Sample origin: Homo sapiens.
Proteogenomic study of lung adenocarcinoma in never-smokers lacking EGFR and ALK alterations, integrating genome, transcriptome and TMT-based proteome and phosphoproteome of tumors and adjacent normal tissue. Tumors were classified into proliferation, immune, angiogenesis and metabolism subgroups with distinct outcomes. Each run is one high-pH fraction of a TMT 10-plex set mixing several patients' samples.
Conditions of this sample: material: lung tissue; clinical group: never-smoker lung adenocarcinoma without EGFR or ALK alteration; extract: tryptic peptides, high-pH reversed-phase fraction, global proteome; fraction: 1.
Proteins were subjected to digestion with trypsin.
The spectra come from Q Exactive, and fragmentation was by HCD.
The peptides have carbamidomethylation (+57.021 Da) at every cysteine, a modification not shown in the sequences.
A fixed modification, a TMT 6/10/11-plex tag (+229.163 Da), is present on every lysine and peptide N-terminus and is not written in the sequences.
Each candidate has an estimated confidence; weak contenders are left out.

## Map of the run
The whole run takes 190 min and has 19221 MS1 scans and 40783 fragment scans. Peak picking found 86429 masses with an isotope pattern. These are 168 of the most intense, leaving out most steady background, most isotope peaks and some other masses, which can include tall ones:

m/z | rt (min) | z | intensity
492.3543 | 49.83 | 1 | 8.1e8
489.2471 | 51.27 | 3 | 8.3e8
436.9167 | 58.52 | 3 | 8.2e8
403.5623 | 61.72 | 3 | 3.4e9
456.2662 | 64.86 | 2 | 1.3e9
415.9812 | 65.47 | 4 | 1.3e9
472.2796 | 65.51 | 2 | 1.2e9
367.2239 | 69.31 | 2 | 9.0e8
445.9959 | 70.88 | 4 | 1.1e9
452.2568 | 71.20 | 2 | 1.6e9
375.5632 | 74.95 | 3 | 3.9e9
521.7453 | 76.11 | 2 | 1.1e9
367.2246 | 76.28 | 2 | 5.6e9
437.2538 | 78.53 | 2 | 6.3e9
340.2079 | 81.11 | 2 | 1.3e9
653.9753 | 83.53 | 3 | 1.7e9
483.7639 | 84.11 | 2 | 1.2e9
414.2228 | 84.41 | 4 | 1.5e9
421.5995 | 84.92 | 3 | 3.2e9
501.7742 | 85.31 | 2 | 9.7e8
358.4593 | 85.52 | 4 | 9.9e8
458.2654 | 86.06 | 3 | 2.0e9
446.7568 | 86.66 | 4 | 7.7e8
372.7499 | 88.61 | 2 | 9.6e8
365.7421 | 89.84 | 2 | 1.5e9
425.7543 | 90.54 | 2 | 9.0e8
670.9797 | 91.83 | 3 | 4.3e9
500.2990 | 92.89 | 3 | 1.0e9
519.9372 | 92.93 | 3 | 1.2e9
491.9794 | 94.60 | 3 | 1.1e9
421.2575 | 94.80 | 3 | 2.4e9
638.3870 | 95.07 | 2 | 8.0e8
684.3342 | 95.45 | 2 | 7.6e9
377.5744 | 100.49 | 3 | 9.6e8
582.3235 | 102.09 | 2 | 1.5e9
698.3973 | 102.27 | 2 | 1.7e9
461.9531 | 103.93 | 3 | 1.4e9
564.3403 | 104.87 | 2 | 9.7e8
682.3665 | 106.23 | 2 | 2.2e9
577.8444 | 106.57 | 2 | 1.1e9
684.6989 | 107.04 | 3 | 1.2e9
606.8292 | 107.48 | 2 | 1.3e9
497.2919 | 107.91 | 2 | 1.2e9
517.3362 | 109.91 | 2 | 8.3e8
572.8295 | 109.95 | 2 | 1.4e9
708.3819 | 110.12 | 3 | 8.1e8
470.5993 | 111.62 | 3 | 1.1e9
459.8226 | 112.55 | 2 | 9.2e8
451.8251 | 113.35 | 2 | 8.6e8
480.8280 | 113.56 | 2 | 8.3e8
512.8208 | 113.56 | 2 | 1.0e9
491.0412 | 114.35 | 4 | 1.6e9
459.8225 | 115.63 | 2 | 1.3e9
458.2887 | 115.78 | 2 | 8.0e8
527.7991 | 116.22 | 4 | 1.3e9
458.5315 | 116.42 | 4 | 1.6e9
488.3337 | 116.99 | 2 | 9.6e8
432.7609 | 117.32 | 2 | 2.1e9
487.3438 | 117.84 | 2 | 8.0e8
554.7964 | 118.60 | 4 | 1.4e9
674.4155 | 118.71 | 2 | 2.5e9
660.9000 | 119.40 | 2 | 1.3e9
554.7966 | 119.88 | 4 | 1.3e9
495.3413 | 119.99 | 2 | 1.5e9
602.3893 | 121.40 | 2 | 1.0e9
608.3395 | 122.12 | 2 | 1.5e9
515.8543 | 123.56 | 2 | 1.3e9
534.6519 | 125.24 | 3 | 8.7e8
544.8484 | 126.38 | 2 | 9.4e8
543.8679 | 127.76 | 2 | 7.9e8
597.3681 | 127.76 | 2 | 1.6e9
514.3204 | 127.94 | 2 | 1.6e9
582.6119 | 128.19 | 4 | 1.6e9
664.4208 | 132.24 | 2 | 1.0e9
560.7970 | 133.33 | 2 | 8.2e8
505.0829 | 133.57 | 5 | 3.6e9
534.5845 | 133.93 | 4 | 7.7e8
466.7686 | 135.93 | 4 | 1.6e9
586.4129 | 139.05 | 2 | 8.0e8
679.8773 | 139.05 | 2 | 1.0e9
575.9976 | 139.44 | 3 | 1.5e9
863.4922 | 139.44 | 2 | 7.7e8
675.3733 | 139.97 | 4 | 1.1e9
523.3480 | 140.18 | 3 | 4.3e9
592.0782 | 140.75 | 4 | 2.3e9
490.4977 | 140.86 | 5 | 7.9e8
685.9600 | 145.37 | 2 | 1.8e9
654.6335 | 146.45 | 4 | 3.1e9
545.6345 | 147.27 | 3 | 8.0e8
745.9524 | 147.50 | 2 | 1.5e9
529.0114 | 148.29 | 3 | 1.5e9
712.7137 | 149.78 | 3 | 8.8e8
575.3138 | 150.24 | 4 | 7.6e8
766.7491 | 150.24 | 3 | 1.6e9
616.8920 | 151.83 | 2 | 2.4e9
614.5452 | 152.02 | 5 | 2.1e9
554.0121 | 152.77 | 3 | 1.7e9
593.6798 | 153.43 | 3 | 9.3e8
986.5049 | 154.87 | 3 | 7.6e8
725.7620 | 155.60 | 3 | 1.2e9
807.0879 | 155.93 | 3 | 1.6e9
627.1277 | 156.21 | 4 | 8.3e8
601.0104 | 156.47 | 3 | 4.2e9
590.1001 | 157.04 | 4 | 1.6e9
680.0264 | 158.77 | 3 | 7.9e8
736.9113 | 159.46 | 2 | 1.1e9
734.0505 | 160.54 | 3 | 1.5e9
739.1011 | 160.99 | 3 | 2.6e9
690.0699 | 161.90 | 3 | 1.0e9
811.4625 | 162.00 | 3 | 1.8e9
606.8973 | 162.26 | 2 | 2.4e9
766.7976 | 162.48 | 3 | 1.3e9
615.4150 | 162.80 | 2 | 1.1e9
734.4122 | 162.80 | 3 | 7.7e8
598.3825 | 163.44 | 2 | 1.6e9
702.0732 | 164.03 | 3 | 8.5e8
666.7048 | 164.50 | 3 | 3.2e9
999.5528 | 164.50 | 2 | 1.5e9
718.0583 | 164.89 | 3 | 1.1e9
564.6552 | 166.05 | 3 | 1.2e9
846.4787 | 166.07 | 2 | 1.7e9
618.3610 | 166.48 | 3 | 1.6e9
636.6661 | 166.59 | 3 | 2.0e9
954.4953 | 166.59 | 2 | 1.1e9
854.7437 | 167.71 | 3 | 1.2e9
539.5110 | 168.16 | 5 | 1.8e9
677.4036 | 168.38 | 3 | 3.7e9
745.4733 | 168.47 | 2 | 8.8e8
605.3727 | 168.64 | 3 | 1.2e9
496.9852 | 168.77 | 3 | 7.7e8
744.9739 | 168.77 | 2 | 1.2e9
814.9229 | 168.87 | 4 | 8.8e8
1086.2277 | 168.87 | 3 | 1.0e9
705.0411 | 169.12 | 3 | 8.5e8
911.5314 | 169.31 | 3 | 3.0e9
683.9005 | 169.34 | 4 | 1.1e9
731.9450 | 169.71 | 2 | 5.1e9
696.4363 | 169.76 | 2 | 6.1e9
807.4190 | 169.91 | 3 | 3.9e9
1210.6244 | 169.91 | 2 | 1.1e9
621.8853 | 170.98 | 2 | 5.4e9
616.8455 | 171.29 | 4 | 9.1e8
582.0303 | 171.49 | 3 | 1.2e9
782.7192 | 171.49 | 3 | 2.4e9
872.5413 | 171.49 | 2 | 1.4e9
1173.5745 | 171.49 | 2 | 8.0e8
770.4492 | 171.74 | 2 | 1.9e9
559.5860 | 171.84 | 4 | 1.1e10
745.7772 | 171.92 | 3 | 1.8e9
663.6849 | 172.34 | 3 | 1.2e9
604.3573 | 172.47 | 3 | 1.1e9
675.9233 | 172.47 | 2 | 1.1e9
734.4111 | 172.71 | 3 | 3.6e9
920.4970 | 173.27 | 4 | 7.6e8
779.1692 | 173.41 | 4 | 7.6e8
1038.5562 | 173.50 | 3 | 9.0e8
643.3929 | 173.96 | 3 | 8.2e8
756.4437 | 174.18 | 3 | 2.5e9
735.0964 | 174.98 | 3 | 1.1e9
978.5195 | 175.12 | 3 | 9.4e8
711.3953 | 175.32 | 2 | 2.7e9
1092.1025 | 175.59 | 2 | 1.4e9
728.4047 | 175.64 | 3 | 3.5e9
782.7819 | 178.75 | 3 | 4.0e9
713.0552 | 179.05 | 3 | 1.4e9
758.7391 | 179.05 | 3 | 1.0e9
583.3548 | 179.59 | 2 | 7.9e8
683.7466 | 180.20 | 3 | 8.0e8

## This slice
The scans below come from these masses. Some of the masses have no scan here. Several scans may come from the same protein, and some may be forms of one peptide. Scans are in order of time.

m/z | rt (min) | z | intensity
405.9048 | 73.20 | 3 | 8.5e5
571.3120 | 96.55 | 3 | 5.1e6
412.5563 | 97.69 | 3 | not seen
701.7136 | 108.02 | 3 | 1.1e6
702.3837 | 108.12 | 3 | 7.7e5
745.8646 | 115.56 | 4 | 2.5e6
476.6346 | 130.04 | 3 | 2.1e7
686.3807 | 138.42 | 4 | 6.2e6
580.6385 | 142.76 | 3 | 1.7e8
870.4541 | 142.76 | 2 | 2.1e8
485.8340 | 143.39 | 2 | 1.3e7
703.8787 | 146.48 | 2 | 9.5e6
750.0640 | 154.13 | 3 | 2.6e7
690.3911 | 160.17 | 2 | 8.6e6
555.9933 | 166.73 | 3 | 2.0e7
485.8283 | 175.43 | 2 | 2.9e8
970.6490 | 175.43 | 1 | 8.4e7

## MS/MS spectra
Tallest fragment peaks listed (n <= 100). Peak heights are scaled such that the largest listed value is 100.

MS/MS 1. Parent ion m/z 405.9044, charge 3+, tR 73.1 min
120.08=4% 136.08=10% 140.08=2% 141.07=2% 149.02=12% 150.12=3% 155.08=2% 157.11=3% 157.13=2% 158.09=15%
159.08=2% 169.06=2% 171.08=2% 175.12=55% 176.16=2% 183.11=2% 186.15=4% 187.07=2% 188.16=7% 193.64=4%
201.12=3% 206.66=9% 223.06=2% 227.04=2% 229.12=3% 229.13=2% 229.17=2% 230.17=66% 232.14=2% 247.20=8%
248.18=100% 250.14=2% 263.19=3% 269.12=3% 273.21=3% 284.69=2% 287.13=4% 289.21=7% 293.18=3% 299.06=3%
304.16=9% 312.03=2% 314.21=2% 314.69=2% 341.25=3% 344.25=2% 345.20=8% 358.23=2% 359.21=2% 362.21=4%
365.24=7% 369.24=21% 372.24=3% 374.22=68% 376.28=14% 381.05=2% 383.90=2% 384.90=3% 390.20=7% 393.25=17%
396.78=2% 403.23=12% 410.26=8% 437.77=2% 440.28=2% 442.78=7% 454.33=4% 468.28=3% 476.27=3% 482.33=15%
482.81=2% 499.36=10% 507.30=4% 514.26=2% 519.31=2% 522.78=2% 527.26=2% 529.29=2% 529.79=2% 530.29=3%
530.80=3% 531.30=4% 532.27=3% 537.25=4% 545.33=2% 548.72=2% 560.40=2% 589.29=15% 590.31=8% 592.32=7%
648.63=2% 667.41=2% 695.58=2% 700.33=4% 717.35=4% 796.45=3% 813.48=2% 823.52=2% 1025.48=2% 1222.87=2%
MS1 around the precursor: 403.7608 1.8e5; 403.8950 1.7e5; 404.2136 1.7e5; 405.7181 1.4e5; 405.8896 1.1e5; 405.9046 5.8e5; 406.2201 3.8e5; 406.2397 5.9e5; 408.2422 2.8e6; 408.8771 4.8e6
First choice: RLQGEVQ(+0.98)R
Estimated probability: 0.99
Source protein: Vesicle-associated membrane protein-associated protein B/C (VAPB, O95292)
Ion assignments:
230.17 intact tag
175.12 y1
158.09 y1-NH3
589.29 y5
482.33 b2-NH3
403.23 y3
499.36 b2
304.16 y2
193.64 b1++
717.35 y6
287.13 y2-NH3
700.33 y6-NH3
157.11 y1-H2O
796.45 b5-NH3
532.27 y4
667.41 b4-NH3
314.21 b3++
813.48 b5
514.26 y4-H2O

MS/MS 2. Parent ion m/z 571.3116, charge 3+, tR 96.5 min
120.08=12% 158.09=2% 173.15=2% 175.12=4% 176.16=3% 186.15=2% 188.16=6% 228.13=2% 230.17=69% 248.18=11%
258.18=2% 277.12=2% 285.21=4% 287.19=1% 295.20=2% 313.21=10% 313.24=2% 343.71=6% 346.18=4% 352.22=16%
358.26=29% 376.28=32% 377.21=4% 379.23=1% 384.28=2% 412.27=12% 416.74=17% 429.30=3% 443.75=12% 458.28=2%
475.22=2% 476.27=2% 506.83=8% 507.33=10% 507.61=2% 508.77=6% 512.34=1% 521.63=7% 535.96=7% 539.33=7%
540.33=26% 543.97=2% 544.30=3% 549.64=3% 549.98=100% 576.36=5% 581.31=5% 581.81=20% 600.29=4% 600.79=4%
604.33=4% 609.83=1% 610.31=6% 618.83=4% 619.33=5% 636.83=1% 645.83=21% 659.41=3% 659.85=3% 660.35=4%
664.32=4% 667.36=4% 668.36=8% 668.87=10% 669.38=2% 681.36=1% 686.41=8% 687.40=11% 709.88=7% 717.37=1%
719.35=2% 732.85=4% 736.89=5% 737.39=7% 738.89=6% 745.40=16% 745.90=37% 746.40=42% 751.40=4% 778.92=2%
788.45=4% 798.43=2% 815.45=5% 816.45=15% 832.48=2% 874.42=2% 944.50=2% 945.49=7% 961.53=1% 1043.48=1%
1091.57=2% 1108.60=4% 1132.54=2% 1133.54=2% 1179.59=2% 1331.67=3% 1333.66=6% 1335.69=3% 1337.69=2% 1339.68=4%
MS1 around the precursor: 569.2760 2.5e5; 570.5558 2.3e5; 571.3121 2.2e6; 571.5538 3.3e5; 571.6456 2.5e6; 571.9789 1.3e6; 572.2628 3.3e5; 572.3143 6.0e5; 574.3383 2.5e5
First choice: M(+15.99)VQFEENGRK
Estimated probability: 0.99
Source protein: T-complex protein 1 subunit gamma (CCT3, P49368)
Ion assignments:
549.98 precursor-CH4SO+++
230.17 intact tag
376.28 y1
358.26 y1-H2O
540.33 b3-CH4SO
416.74 y5++
352.22 y4++
816.45 b5-CH4SO
412.27 b2-CH4SO
120.08 Imm-F
687.40 b4-CH4SO
668.87 y9++ M+1
668.36 y9++
686.41 y4-NH3
945.49 b6-CH4SO
610.31 y8-NH3++
343.71 y4-NH3++
815.45 y5-NH3
619.33 y8++ M+1
604.33 b3
1108.60 y7
660.35 y9-NH3++ M+1
377.21 b1
751.40 b4
618.83 y8++
659.85 y9-NH3++
832.48 y5
476.27 b2
295.20 y3++
258.18 y2-NH3++
1091.57 y7-NH3
944.50 y6-NH3
961.53 y6
609.83 y8-H2O++

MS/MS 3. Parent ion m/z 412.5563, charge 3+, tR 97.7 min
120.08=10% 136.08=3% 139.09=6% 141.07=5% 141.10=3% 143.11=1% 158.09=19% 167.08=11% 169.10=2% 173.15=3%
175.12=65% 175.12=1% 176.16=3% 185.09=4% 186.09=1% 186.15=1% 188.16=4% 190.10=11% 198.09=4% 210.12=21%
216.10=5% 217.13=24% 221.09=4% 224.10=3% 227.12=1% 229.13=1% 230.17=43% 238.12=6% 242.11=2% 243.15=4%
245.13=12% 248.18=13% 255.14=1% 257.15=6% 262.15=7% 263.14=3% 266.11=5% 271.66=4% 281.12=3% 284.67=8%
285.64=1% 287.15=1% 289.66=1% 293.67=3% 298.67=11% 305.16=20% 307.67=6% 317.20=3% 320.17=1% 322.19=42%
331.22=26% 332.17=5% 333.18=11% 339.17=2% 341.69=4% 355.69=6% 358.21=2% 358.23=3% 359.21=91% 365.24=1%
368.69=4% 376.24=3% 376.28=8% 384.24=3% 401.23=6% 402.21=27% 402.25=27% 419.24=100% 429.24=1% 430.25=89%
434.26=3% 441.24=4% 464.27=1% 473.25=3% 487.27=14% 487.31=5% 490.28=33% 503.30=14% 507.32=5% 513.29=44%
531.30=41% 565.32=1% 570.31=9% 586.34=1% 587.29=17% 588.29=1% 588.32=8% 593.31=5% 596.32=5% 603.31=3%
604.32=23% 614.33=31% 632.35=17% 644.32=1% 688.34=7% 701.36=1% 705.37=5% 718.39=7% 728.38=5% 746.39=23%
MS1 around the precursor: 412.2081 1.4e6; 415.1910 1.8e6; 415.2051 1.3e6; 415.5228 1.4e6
First choice: EATTNAPFR
Estimated probability: 0.99
Source protein: Leukocyte elastase inhibitor (SERPINB1, P30740)
Ion assignments:
419.24 y3
359.21 b1
430.25 b2
175.12 y1
513.29 b3-H2O
230.17 intact tag
322.19 y2
531.30 b3
490.28 y4
614.33 b4-H2O
402.25 a2
402.21 y3-NH3
331.22 a1
217.13 int(PF-CO)
604.32 y5
746.39 b5
210.12 y3++
305.16 y2-NH3
158.09 y1-NH3
587.29 y5-NH3
632.35 b4
503.30 a3
245.13 int(PF)
120.08 Imm-F
718.39 a5
688.34 y6-NH3
401.23 y3-H2O
728.38 b5-H2O
216.10 int(TN)
705.37 y6
198.09 int(TN-H2O)
473.25 y4-NH3
141.10 int(AP-CO)
169.10 int(AP)
186.09 int(NA)

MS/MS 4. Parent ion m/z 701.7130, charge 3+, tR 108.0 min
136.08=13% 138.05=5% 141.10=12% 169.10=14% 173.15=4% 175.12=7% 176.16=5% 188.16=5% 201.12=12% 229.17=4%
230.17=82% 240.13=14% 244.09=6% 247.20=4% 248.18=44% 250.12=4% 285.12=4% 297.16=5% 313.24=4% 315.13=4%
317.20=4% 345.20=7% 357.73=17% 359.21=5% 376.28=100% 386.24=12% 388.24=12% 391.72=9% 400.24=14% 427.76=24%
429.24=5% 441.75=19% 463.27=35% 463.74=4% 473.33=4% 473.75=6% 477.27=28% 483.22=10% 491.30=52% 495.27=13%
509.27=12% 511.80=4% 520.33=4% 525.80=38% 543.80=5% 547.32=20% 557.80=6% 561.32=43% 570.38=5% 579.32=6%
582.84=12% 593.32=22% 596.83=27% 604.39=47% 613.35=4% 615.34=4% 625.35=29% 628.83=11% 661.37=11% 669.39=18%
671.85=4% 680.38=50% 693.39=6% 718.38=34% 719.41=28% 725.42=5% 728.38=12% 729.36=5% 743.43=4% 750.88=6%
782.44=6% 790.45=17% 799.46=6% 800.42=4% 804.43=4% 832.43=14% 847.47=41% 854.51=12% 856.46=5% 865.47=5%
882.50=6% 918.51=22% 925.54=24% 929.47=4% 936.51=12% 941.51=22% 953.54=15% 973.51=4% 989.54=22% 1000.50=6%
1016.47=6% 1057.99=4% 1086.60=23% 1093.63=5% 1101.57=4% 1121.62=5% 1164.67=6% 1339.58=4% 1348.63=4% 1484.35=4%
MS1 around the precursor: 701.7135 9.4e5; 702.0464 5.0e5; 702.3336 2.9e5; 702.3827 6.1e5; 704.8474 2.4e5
First choice: DRLQGM(+15.99)APAAGADLDK
Estimated probability: 0.99
Source protein: Collagen alpha-1(XVII) chain (COL17A1, Q9UMD9)
Ion assignments:
376.28 y1
230.17 intact tag
491.30 y2
680.38 precursor-CH4SO+++
604.39 y3
847.47 y6
719.41 y4
1086.60 y9
593.32 b9++
918.51 y7
989.54 y8
790.45 y5
953.54 b7-CH4SO
240.13 int(APA)
400.24 b5++
495.27 y8++
509.27 b7++
628.83 b10++
483.22 int(PAAGAD)
391.72 b5-NH3++
345.20 b1
473.75 b6++
882.50 b6-CH4SO
782.44 b5-NH3
1000.50 b7-NH3
557.80 b8++
579.32 y10++
799.46 b5
244.09 int(GAD)
1121.62 b9-CH4SO
543.80 y9++
725.42 b4-NH3
297.16 int(PAAG)
317.20 a1
315.13 int(AGAD)
929.47 b6-NH3

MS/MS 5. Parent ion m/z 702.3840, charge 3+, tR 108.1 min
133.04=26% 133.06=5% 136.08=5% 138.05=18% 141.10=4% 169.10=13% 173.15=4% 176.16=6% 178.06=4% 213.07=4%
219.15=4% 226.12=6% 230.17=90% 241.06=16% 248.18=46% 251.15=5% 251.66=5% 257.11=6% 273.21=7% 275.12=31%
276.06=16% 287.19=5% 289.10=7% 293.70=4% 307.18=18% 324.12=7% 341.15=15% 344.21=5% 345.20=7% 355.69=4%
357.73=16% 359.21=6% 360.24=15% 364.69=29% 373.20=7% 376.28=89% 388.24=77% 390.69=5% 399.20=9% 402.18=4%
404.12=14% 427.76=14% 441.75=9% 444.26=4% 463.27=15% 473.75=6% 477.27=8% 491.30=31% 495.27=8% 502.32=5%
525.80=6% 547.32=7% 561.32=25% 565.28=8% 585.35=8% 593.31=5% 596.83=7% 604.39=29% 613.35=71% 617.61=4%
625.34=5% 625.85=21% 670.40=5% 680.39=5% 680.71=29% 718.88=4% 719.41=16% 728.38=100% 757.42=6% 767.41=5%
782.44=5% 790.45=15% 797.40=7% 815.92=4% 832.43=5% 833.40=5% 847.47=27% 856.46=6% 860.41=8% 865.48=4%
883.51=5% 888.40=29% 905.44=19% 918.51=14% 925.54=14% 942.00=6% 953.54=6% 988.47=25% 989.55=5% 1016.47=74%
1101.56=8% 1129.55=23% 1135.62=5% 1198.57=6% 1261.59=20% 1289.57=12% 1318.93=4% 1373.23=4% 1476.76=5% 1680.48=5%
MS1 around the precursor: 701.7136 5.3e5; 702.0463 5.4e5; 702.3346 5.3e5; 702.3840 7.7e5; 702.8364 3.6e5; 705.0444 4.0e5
First choice: DRLQGM(+15.99)APAAGADLDK isolated at M+2
Estimated probability: 0.98
Source protein: Collagen alpha-1(XVII) chain (COL17A1, Q9UMD9)
Ion assignments:
230.17 intact tag
376.28 y1
491.30 y2
604.39 y3
847.47 y6
719.41 y4
790.45 y5
918.51 y7
495.27 y8++
345.20 b1
473.75 b6++
953.54 b7-CH4SO
782.44 b5-NH3
989.55 y8
593.31 b9++
251.15 b2++
293.70 y3-H2O++

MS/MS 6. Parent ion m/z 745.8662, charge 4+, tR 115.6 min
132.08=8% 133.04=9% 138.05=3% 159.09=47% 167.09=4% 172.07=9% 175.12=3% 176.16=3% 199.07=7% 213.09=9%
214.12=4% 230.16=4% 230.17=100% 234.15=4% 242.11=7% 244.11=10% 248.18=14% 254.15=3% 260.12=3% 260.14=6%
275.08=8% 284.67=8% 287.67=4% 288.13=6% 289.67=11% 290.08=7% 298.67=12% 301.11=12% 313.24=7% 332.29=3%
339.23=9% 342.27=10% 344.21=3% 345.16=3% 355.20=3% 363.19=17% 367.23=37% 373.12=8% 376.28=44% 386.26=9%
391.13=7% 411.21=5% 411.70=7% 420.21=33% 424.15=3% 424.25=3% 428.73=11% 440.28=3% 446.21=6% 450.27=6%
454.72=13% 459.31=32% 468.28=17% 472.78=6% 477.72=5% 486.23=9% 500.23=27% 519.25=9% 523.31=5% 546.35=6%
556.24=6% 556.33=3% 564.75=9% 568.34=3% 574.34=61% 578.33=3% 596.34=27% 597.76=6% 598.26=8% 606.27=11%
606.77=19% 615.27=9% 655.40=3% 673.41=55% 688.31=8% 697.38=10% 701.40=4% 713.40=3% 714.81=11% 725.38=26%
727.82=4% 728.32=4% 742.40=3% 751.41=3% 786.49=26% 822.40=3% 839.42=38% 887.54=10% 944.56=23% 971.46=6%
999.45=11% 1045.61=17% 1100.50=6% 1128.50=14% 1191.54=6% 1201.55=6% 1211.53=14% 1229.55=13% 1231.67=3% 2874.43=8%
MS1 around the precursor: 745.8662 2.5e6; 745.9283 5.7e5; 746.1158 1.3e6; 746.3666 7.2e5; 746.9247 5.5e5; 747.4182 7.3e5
First choice: HTQENCETWGVNGETGTLVDM(+15.99)K
Estimated probability: 0.90
Source protein: T-complex protein 1 subunit gamma (CCT3, P49368)
Ion assignments:
230.17 intact tag
574.34 y3-CH4SO
673.41 y4-CH4SO
159.09 Imm-W
376.28 y1
839.42 b5
367.23 b1
420.21 b5++
459.31 y2-CH4SO
500.23 b6++
596.34 b3
725.38 b4
786.49 y5-CH4SO
944.56 y7-CH4SO
363.19 b4++
468.28 b2
1045.61 y8-CH4SO
1128.50 b7
1211.53 b8-H2O
1229.55 b8
298.67 b3++
301.11 int(NGE)
606.27 b8-H2O++
999.45 b6
289.67 b3-H2O++
244.11 int(WG)
887.54 y6-CH4SO
697.38 a4
133.04 Imm-C(cam)
172.07 int(NG)
615.27 b8++
564.75 b7++
339.23 a1
275.08 int(NC)
373.12 int(CET-H2O)
411.70 b5-NH3++
242.11 int(TGT-H2O)
290.08 int(CE)
391.13 int(CET)
971.46 a6
1100.50 a7
1201.55 a8
450.27 b2-H2O
556.24 b7-NH3++
288.13 int(TW)
260.14 int(TW-CO)
523.31 y2
411.21 b5-H2O++
214.12 int(VN)
727.82 b10-H2O++
728.32 b10-H2O++ M+1
568.34 a3
440.28 a2
578.33 b3-H2O
1231.67 y10-CH4SO
345.16 int(TWG)
822.40 b5-NH3
260.12 int(TGT)

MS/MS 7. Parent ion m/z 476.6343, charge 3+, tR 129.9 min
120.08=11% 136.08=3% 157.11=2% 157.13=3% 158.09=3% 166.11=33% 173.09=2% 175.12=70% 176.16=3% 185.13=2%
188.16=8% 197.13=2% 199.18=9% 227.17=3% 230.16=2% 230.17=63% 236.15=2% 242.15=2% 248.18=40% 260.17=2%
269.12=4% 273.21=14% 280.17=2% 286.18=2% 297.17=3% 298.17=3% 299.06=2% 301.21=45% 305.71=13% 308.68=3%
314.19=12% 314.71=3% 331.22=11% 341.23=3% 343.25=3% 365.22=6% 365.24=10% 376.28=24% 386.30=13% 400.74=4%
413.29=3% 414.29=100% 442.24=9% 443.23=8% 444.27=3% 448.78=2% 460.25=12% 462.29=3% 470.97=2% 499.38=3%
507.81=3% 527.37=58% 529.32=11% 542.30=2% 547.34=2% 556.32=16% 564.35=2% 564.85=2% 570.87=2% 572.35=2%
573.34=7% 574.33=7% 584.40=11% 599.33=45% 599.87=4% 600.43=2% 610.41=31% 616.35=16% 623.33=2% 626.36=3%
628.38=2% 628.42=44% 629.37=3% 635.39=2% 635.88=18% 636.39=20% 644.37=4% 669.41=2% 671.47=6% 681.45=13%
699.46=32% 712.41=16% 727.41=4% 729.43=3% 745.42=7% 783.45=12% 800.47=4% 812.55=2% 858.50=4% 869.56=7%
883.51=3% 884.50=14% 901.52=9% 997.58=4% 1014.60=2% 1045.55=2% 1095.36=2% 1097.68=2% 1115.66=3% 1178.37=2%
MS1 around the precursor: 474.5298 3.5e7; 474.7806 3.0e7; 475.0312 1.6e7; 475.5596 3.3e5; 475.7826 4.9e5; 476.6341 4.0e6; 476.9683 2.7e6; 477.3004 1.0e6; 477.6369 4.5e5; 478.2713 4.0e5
First choice: AIITALGVERR
Estimated probability: 0.99
Source protein: Stalled ribosome sensor GCN1 (GCN1, Q92616)
Ion assignments:
414.29 b2
175.12 y1
230.17 intact tag
527.37 b3
301.21 b1
599.33 y5-NH3
628.42 b4
166.11 y2++
699.46 b5
610.41 b4-H2O
712.41 y6-NH3
616.35 y5
273.21 a1
884.50 y8-NH3
386.30 a2
681.45 b5-H2O
314.19 y2-NH3
783.45 y7-NH3
331.22 y2
901.52 y8
442.24 int(GVER)
199.18 int(II-CO)
443.23 y3-NH3
869.56 b7
365.22 y6++
671.47 a5
400.74 y7++
800.47 y7
997.58 y9-NH3
729.43 y6
308.68 y5++
507.81 y9++
499.38 a3
883.51 y8-H2O
157.13 int(AL-CO)
158.09 y1-NH3
227.17 int(II)
157.11 y1-H2O
1014.60 y9
564.85 y10++ M+1
185.13 int(AL)
564.35 y10++
542.30 y4-NH3
600.43 a4
812.55 b6
1097.68 b9
286.18 int(ITA)
242.15 int(ALG)
280.17 y4++
173.09 int(TA)

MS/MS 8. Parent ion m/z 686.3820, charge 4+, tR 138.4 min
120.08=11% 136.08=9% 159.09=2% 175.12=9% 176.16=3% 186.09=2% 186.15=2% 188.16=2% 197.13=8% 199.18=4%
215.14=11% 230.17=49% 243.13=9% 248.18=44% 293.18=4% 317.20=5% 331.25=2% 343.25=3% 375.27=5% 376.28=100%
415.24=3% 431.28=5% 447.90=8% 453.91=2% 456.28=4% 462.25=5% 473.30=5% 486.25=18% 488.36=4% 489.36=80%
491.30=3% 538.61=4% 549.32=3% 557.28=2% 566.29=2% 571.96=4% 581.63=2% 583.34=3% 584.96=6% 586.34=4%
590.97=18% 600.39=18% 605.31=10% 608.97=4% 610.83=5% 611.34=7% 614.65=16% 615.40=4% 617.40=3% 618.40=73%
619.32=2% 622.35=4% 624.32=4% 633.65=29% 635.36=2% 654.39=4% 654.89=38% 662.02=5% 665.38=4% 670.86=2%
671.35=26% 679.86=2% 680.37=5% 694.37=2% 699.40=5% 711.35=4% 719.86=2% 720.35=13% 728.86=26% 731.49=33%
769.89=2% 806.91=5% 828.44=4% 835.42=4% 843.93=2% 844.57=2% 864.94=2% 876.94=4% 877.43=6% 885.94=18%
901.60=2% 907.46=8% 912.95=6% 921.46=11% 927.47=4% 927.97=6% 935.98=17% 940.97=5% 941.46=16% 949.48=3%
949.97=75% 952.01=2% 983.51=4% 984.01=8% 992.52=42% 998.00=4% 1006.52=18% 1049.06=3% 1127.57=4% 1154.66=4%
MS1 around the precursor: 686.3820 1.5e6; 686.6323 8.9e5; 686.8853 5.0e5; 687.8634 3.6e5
First choice: SRPEELREDDVGTGAGLLEIK
Estimated probability: 0.99
Source protein: T-complex protein 1 subunit gamma (CCT3, P49368)
Ion assignments:
376.28 y1
489.36 y2
949.97 b16++
618.40 y3
230.17 intact tag
731.49 y4
633.65 b16+++
728.86 b10++
671.35 b9++
1006.52 b17++
486.25 b10+++
600.39 y3-H2O
885.94 b14++
590.97 b14+++
614.65 b15+++
941.46 b16-NH3++
720.35 b10-NH3++
215.14 int(EL-CO)
921.46 b15++
243.13 int(EL)
447.90 b9+++
912.95 b15-NH3++
877.43 b14-NH3++
806.91 b12++
317.20 b1
473.30 b2
940.97 b16-H2O++
699.40 b4
571.96 b13+++
828.44 b5
998.00 b17-NH3++
456.28 b2-NH3
1127.57 b19++
876.94 b14-H2O++
549.32 b7++
901.60 y6
844.57 y5
186.09 int(GAG)
719.86 b10-H2O++
769.89 b11-NH3++

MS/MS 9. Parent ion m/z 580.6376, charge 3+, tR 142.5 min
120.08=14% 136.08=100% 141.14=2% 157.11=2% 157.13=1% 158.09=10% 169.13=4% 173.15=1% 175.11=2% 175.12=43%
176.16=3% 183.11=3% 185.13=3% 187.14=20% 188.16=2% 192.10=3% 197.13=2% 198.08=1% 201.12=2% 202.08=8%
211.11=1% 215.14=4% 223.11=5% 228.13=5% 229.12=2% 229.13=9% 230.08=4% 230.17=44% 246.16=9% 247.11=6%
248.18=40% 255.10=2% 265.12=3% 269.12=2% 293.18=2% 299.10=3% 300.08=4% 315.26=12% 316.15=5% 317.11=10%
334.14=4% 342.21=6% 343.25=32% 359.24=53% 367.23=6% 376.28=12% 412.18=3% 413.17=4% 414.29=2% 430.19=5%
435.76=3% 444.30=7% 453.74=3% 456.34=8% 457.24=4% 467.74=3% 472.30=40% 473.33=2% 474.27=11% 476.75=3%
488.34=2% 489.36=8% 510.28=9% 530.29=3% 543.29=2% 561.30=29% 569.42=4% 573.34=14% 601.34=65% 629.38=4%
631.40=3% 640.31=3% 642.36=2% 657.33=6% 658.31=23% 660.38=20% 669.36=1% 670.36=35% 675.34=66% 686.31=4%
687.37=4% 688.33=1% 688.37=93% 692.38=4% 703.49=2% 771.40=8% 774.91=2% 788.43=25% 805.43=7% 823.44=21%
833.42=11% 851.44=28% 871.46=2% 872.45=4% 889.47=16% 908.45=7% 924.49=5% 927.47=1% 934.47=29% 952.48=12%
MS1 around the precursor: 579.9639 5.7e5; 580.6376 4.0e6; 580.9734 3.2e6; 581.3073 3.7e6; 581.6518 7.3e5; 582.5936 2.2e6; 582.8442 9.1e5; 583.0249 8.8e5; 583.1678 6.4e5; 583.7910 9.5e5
First choice: LEESYTLNSDLAR
Estimated probability: 0.99
Source protein: Leukocyte elastase inhibitor (SERPINB1, P30740)
Ion assignments:
136.08 Imm-Y
688.37 b4
675.34 y6
601.34 b3
359.24 y3
230.17 intact tag
175.12 y1
472.30 b2
670.36 b4-H2O
343.25 b1
561.30 y5
934.47 b6-H2O
851.44 b5
788.43 y7
658.31 y6-NH3
823.44 a5
187.14 int(TL-CO)
660.38 a4
889.47 y8
573.34 a3
952.48 b6
315.26 a1
474.27 y4
833.42 b5-H2O
317.11 int(NSD)
158.09 y1-NH3
229.13 y2-NH3
246.16 y2
771.40 y7-NH3
202.08 int(NS)
444.30 a2
657.33 y6-H2O
247.11 int(YT-H2O)
342.21 y3-NH3
924.49 a6
430.19 int(LNSD)
228.13 int(LN)
316.15 int(SDL)
215.14 int(TL)
872.45 y8-NH3
457.24 y4-NH3
185.13 int(LA)
299.10 int(NSD-H2O)
265.12 int(YT)
157.11 y1-H2O
543.29 y5-H2O
197.13 int(TL-H2O)
201.12 int(DL-CO)
871.46 y8-H2O
229.12 int(DL)
157.13 int(LA-CO)

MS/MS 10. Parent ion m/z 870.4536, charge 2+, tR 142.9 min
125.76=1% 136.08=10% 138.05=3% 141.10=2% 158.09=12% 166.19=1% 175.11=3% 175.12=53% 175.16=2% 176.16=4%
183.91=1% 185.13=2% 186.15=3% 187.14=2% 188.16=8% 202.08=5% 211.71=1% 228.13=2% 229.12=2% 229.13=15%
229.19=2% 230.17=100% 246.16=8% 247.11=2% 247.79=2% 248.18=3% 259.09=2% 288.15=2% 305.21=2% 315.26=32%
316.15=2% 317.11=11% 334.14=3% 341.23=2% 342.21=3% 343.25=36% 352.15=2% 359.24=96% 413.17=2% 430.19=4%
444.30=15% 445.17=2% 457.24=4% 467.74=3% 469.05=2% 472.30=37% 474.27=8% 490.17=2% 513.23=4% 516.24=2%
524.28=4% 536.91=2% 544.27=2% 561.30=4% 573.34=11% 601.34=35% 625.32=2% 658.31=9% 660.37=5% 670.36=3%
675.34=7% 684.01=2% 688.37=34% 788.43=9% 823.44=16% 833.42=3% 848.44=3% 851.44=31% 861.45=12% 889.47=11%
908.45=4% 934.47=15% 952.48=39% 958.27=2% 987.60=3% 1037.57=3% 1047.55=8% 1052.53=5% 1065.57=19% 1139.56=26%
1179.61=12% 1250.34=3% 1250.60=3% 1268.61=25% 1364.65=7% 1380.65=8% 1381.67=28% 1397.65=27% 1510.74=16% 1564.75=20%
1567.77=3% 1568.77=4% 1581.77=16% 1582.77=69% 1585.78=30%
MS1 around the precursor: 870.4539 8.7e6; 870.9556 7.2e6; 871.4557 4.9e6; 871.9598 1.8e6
The same neutral mass as scan 9, in a different charge state and at about the same time. Shared peaks include that scan's y1, y2, y3, y4, y5, y6, y7 and y8.
First choice: LEESYTLNSDLAR
Estimated probability: 0.99
Source protein: Leukocyte elastase inhibitor (SERPINB1, P30740)
Ion assignments:
230.17 intact tag
359.24 y3
175.12 y1
952.48 b6
472.30 b2
343.25 b1
601.34 b3
688.37 b4
315.26 a1
851.44 b5
1381.67 b10
1397.65 y12
1139.56 y10
1268.61 y11
1065.57 b7
823.44 a5
934.47 b6-H2O
229.13 y2-NH3
444.30 a2
158.09 y1-NH3
861.45 precursor-H2O++
1179.61 b8
889.47 y8
573.34 a3
317.11 int(NSD)
136.08 Imm-Y
788.43 y7
658.31 y6-NH3
474.27 y4
1047.55 b7-H2O
246.16 y2
675.34 y6
202.08 int(NS)
660.37 a4
1052.53 y9
430.19 int(LNSD)
457.24 y4-NH3
561.30 y5
670.36 b4-H2O
1250.60 y11-H2O
342.21 y3-NH3
833.42 b5-H2O
334.14 int(SYT-H2O)
1037.57 a7
259.09 int(EE)
316.15 int(SDL)
544.27 y5-NH3
352.15 int(SYT)
228.13 int(LN)
341.23 y3-H2O
185.13 int(LA)
229.12 int(DL)

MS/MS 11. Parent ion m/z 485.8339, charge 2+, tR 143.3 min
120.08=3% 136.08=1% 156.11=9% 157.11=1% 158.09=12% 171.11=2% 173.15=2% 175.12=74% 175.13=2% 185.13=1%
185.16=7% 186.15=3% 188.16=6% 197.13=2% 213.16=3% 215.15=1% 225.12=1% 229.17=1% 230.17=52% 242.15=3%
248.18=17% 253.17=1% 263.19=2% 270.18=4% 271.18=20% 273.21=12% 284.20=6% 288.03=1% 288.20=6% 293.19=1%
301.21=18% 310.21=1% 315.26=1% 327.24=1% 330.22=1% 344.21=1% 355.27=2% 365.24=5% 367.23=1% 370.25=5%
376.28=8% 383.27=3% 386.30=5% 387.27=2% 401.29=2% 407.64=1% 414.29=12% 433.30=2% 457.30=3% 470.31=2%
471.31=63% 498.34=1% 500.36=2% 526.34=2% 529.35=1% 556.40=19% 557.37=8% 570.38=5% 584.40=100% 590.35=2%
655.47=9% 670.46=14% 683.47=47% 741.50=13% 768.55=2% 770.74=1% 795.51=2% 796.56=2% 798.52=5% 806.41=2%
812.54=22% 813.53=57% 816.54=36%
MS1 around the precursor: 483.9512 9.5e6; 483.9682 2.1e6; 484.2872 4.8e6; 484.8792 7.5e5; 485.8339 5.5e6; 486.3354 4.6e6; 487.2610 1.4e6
First choice: ALGLVIR
Estimated probability: 0.99
Source protein: Stalled ribosome sensor GCN1 (GCN1, Q92616)
Ion assignments:
584.40 b4
175.12 y1
471.31 b3
230.17 intact tag
683.47 b5
271.18 y2-NH3
556.40 a4
301.21 b1
670.46 y6
158.09 y1-NH3
414.29 b2
273.21 a1
655.47 a5
557.37 y5
185.16 int(LV-CO)
288.20 y2
284.20 int(LGL)
370.25 y3-NH3
386.30 a2
270.18 int(GLV)
383.27 int(LGLV)
213.16 int(LV)
500.36 y4
796.56 b6
768.55 a6
387.27 y3
171.11 int(LG)
157.11 y1-H2O

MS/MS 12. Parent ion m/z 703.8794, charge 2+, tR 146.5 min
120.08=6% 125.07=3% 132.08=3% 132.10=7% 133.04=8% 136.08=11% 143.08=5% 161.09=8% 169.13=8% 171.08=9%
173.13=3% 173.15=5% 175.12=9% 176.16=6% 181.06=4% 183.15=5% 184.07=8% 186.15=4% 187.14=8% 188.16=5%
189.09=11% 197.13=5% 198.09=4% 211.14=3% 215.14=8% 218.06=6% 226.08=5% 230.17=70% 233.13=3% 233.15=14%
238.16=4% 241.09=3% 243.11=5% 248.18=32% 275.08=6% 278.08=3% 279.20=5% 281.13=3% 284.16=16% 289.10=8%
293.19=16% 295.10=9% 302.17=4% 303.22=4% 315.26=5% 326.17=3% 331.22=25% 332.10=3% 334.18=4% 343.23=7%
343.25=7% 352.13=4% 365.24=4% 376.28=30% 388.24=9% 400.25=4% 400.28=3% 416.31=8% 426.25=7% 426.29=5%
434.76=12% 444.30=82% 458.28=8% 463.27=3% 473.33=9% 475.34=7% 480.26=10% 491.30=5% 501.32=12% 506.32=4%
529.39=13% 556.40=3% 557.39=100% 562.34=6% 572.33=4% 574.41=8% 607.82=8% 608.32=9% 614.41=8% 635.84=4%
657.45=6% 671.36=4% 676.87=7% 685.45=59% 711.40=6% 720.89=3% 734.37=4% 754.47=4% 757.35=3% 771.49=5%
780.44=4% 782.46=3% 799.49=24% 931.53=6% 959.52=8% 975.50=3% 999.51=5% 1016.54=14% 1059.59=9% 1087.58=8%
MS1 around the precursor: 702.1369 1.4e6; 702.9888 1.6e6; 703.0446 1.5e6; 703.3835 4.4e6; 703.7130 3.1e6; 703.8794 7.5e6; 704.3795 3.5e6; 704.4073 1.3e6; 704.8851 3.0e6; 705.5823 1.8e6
First choice: TLIQNCGASTI
Estimated probability: 0.99
Source protein: T-complex protein 1 subunit gamma (CCT3, P49368)
Ion assignments:
557.39 b3
444.30 b2
230.17 intact tag
685.45 b4
331.22 b1
799.49 b5
1016.54 b7
233.15 y2
529.39 a3
1059.59 a8
416.31 a2
289.10 int(CGA)
215.14 y2-H2O
1087.58 b8
959.52 b6
133.04 Imm-C(cam)
132.10 y1
931.53 a6
657.45 a4
426.29 b2-H2O
999.51 b7-NH3
771.49 a5
303.22 a1
302.17 y3-H2O
782.46 b5-NH3
332.10 int(NCG)

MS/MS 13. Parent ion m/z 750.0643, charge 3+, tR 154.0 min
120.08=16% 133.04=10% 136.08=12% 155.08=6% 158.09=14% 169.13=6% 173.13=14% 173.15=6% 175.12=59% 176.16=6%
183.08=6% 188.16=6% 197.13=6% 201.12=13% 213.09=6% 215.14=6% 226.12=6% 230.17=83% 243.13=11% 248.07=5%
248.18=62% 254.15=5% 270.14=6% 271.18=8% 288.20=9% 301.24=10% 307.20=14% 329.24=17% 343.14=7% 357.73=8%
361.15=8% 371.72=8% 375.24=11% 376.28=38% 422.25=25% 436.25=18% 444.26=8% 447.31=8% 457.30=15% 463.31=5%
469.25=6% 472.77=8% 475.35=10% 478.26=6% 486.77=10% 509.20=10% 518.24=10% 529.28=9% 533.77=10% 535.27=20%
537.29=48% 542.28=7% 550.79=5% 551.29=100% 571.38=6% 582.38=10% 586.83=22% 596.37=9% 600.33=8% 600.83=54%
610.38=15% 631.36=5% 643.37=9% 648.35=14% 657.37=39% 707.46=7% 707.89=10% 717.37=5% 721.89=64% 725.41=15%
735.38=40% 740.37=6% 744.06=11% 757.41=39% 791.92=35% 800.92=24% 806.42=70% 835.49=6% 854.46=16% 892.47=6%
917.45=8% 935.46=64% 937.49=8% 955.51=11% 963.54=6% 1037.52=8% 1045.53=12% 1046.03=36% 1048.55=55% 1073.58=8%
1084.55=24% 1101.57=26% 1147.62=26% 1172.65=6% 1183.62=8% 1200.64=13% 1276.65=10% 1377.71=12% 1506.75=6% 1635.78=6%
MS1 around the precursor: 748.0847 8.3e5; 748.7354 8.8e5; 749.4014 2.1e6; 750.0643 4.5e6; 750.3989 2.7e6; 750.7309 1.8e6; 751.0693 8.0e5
First choice: VQREETEVLEASLCSLR
Estimated probability: 0.99
Source protein: Rab GTPase-binding effector protein 2 (RABEP2, Q9H5N1)
Ion assignments:
551.29 b7++
230.17 intact tag
806.42 y7
721.89 b10++
935.46 y8
175.12 y1
1048.55 y9
600.83 b8++
735.38 y6
757.41 b11++
657.37 b9++
791.92 b12-H2O++
1147.62 y10
1101.57 b7
1084.55 b7-NH3
800.92 b12++
535.27 y4
436.25 b5++
329.24 b1
854.46 b5-NH3
725.41 b4-NH3
457.30 b2
158.09 y1-NH3
173.13 int(SL-CO)
307.20 b3++
648.35 y5
201.12 int(SL)
1200.64 b8
1377.71 y12
375.24 y3
243.13 int(LE)
955.51 b6-NH3
744.06 precursor-H2O+++
1276.65 y11
301.24 a1
133.04 Imm-C(cam)
518.24 y4-NH3
486.77 b6++
596.37 b3-NH3
288.20 y2
271.18 y2-NH3
917.45 y8-H2O
1073.58 a7
361.15 int(SLC)
1183.62 b8-NH3
371.72 b4++
343.14 int(SLC-H2O)
542.28 b7-H2O++
1635.78 y14
215.14 int(LE-CO)
1506.75 y13
1172.65 a8
478.26 b6-NH3++
248.07 int(CS)
717.37 y6-H2O

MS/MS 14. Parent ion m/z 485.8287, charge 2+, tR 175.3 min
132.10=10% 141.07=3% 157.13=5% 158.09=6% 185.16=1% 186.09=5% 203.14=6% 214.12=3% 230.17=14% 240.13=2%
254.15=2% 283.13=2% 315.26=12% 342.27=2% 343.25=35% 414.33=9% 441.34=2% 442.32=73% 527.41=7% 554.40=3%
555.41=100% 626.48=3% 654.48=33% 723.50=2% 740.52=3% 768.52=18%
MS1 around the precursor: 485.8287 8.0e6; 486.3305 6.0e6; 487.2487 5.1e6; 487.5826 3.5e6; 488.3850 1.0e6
First choice: LVLVNAI
Estimated probability: 0.95
Source protein: Leukocyte elastase inhibitor (SERPINB1, P30740) (or a close relative)
Ion assignments:
555.41 b3
442.32 b2
343.25 b1
654.48 b4
768.52 b5
230.17 intact tag
315.26 a1
132.10 y1
414.33 a2
527.41 a3
158.09 int(NA-CO)
203.14 y2
186.09 int(NA)
626.48 a4
214.12 int(VN)
740.52 a5

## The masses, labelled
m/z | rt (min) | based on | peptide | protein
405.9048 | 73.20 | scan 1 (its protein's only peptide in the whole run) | RLQGEVQ(+0.98)R | VAPB (rests on one peptide)
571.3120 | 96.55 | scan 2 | M(+15.99)VQFEENGRK | CCT3
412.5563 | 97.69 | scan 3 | EATTNAPFR | SERPINB1
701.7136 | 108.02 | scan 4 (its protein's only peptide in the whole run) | DRLQGM(+15.99)APAAGADLDK | COL17A1 (rests on one peptide)
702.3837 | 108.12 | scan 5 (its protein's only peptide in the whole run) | DRLQGM(+15.99)APAAGADLDK isolated at M+2 | COL17A1 (rests on one peptide)
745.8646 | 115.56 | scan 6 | HTQENCETWGVNGETGTLVDM(+15.99)K | CCT3
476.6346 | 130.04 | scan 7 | AIITALGVERR | GCN1
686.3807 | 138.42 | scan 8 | SRPEELREDDVGTGAGLLEIK | CCT3
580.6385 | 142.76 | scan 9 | LEESYTLNSDLAR | SERPINB1
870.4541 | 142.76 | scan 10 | LEESYTLNSDLAR | SERPINB1
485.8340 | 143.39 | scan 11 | ALGLVIR | GCN1
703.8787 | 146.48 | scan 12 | TLIQNCGASTI | CCT3
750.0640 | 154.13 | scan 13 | VQREETEVLEASLCSLR | RABEP2
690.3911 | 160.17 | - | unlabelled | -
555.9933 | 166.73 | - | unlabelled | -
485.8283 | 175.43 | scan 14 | LVLVNAI | SERPINB1 (or a close relative)
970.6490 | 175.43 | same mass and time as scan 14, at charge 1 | LVLVNAI | SERPINB1 (or a close relative)

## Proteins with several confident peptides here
- Scans 2, 6, 8 and 12: 4 peptides of T-complex protein 1 subunit gamma (CCT3, P49368). These scans cover residues 182-191, 333-353, 450-460 and 470-491 of its 545 residues.
- Scans 3, 9, 10 and 14: 3 peptides of Leukocyte elastase inhibitor (SERPINB1, P30740). These scans cover residues 159-165, 178-186 and 278-290 of its 379 residues. 1 of the peptides could also come from a close relative.
- Scans 7 and 11: 2 peptides of Stalled ribosome sensor GCN1 (GCN1, Q92616). These scans cover residues 1872-1882 and 2286-2292 of its 2671 residues.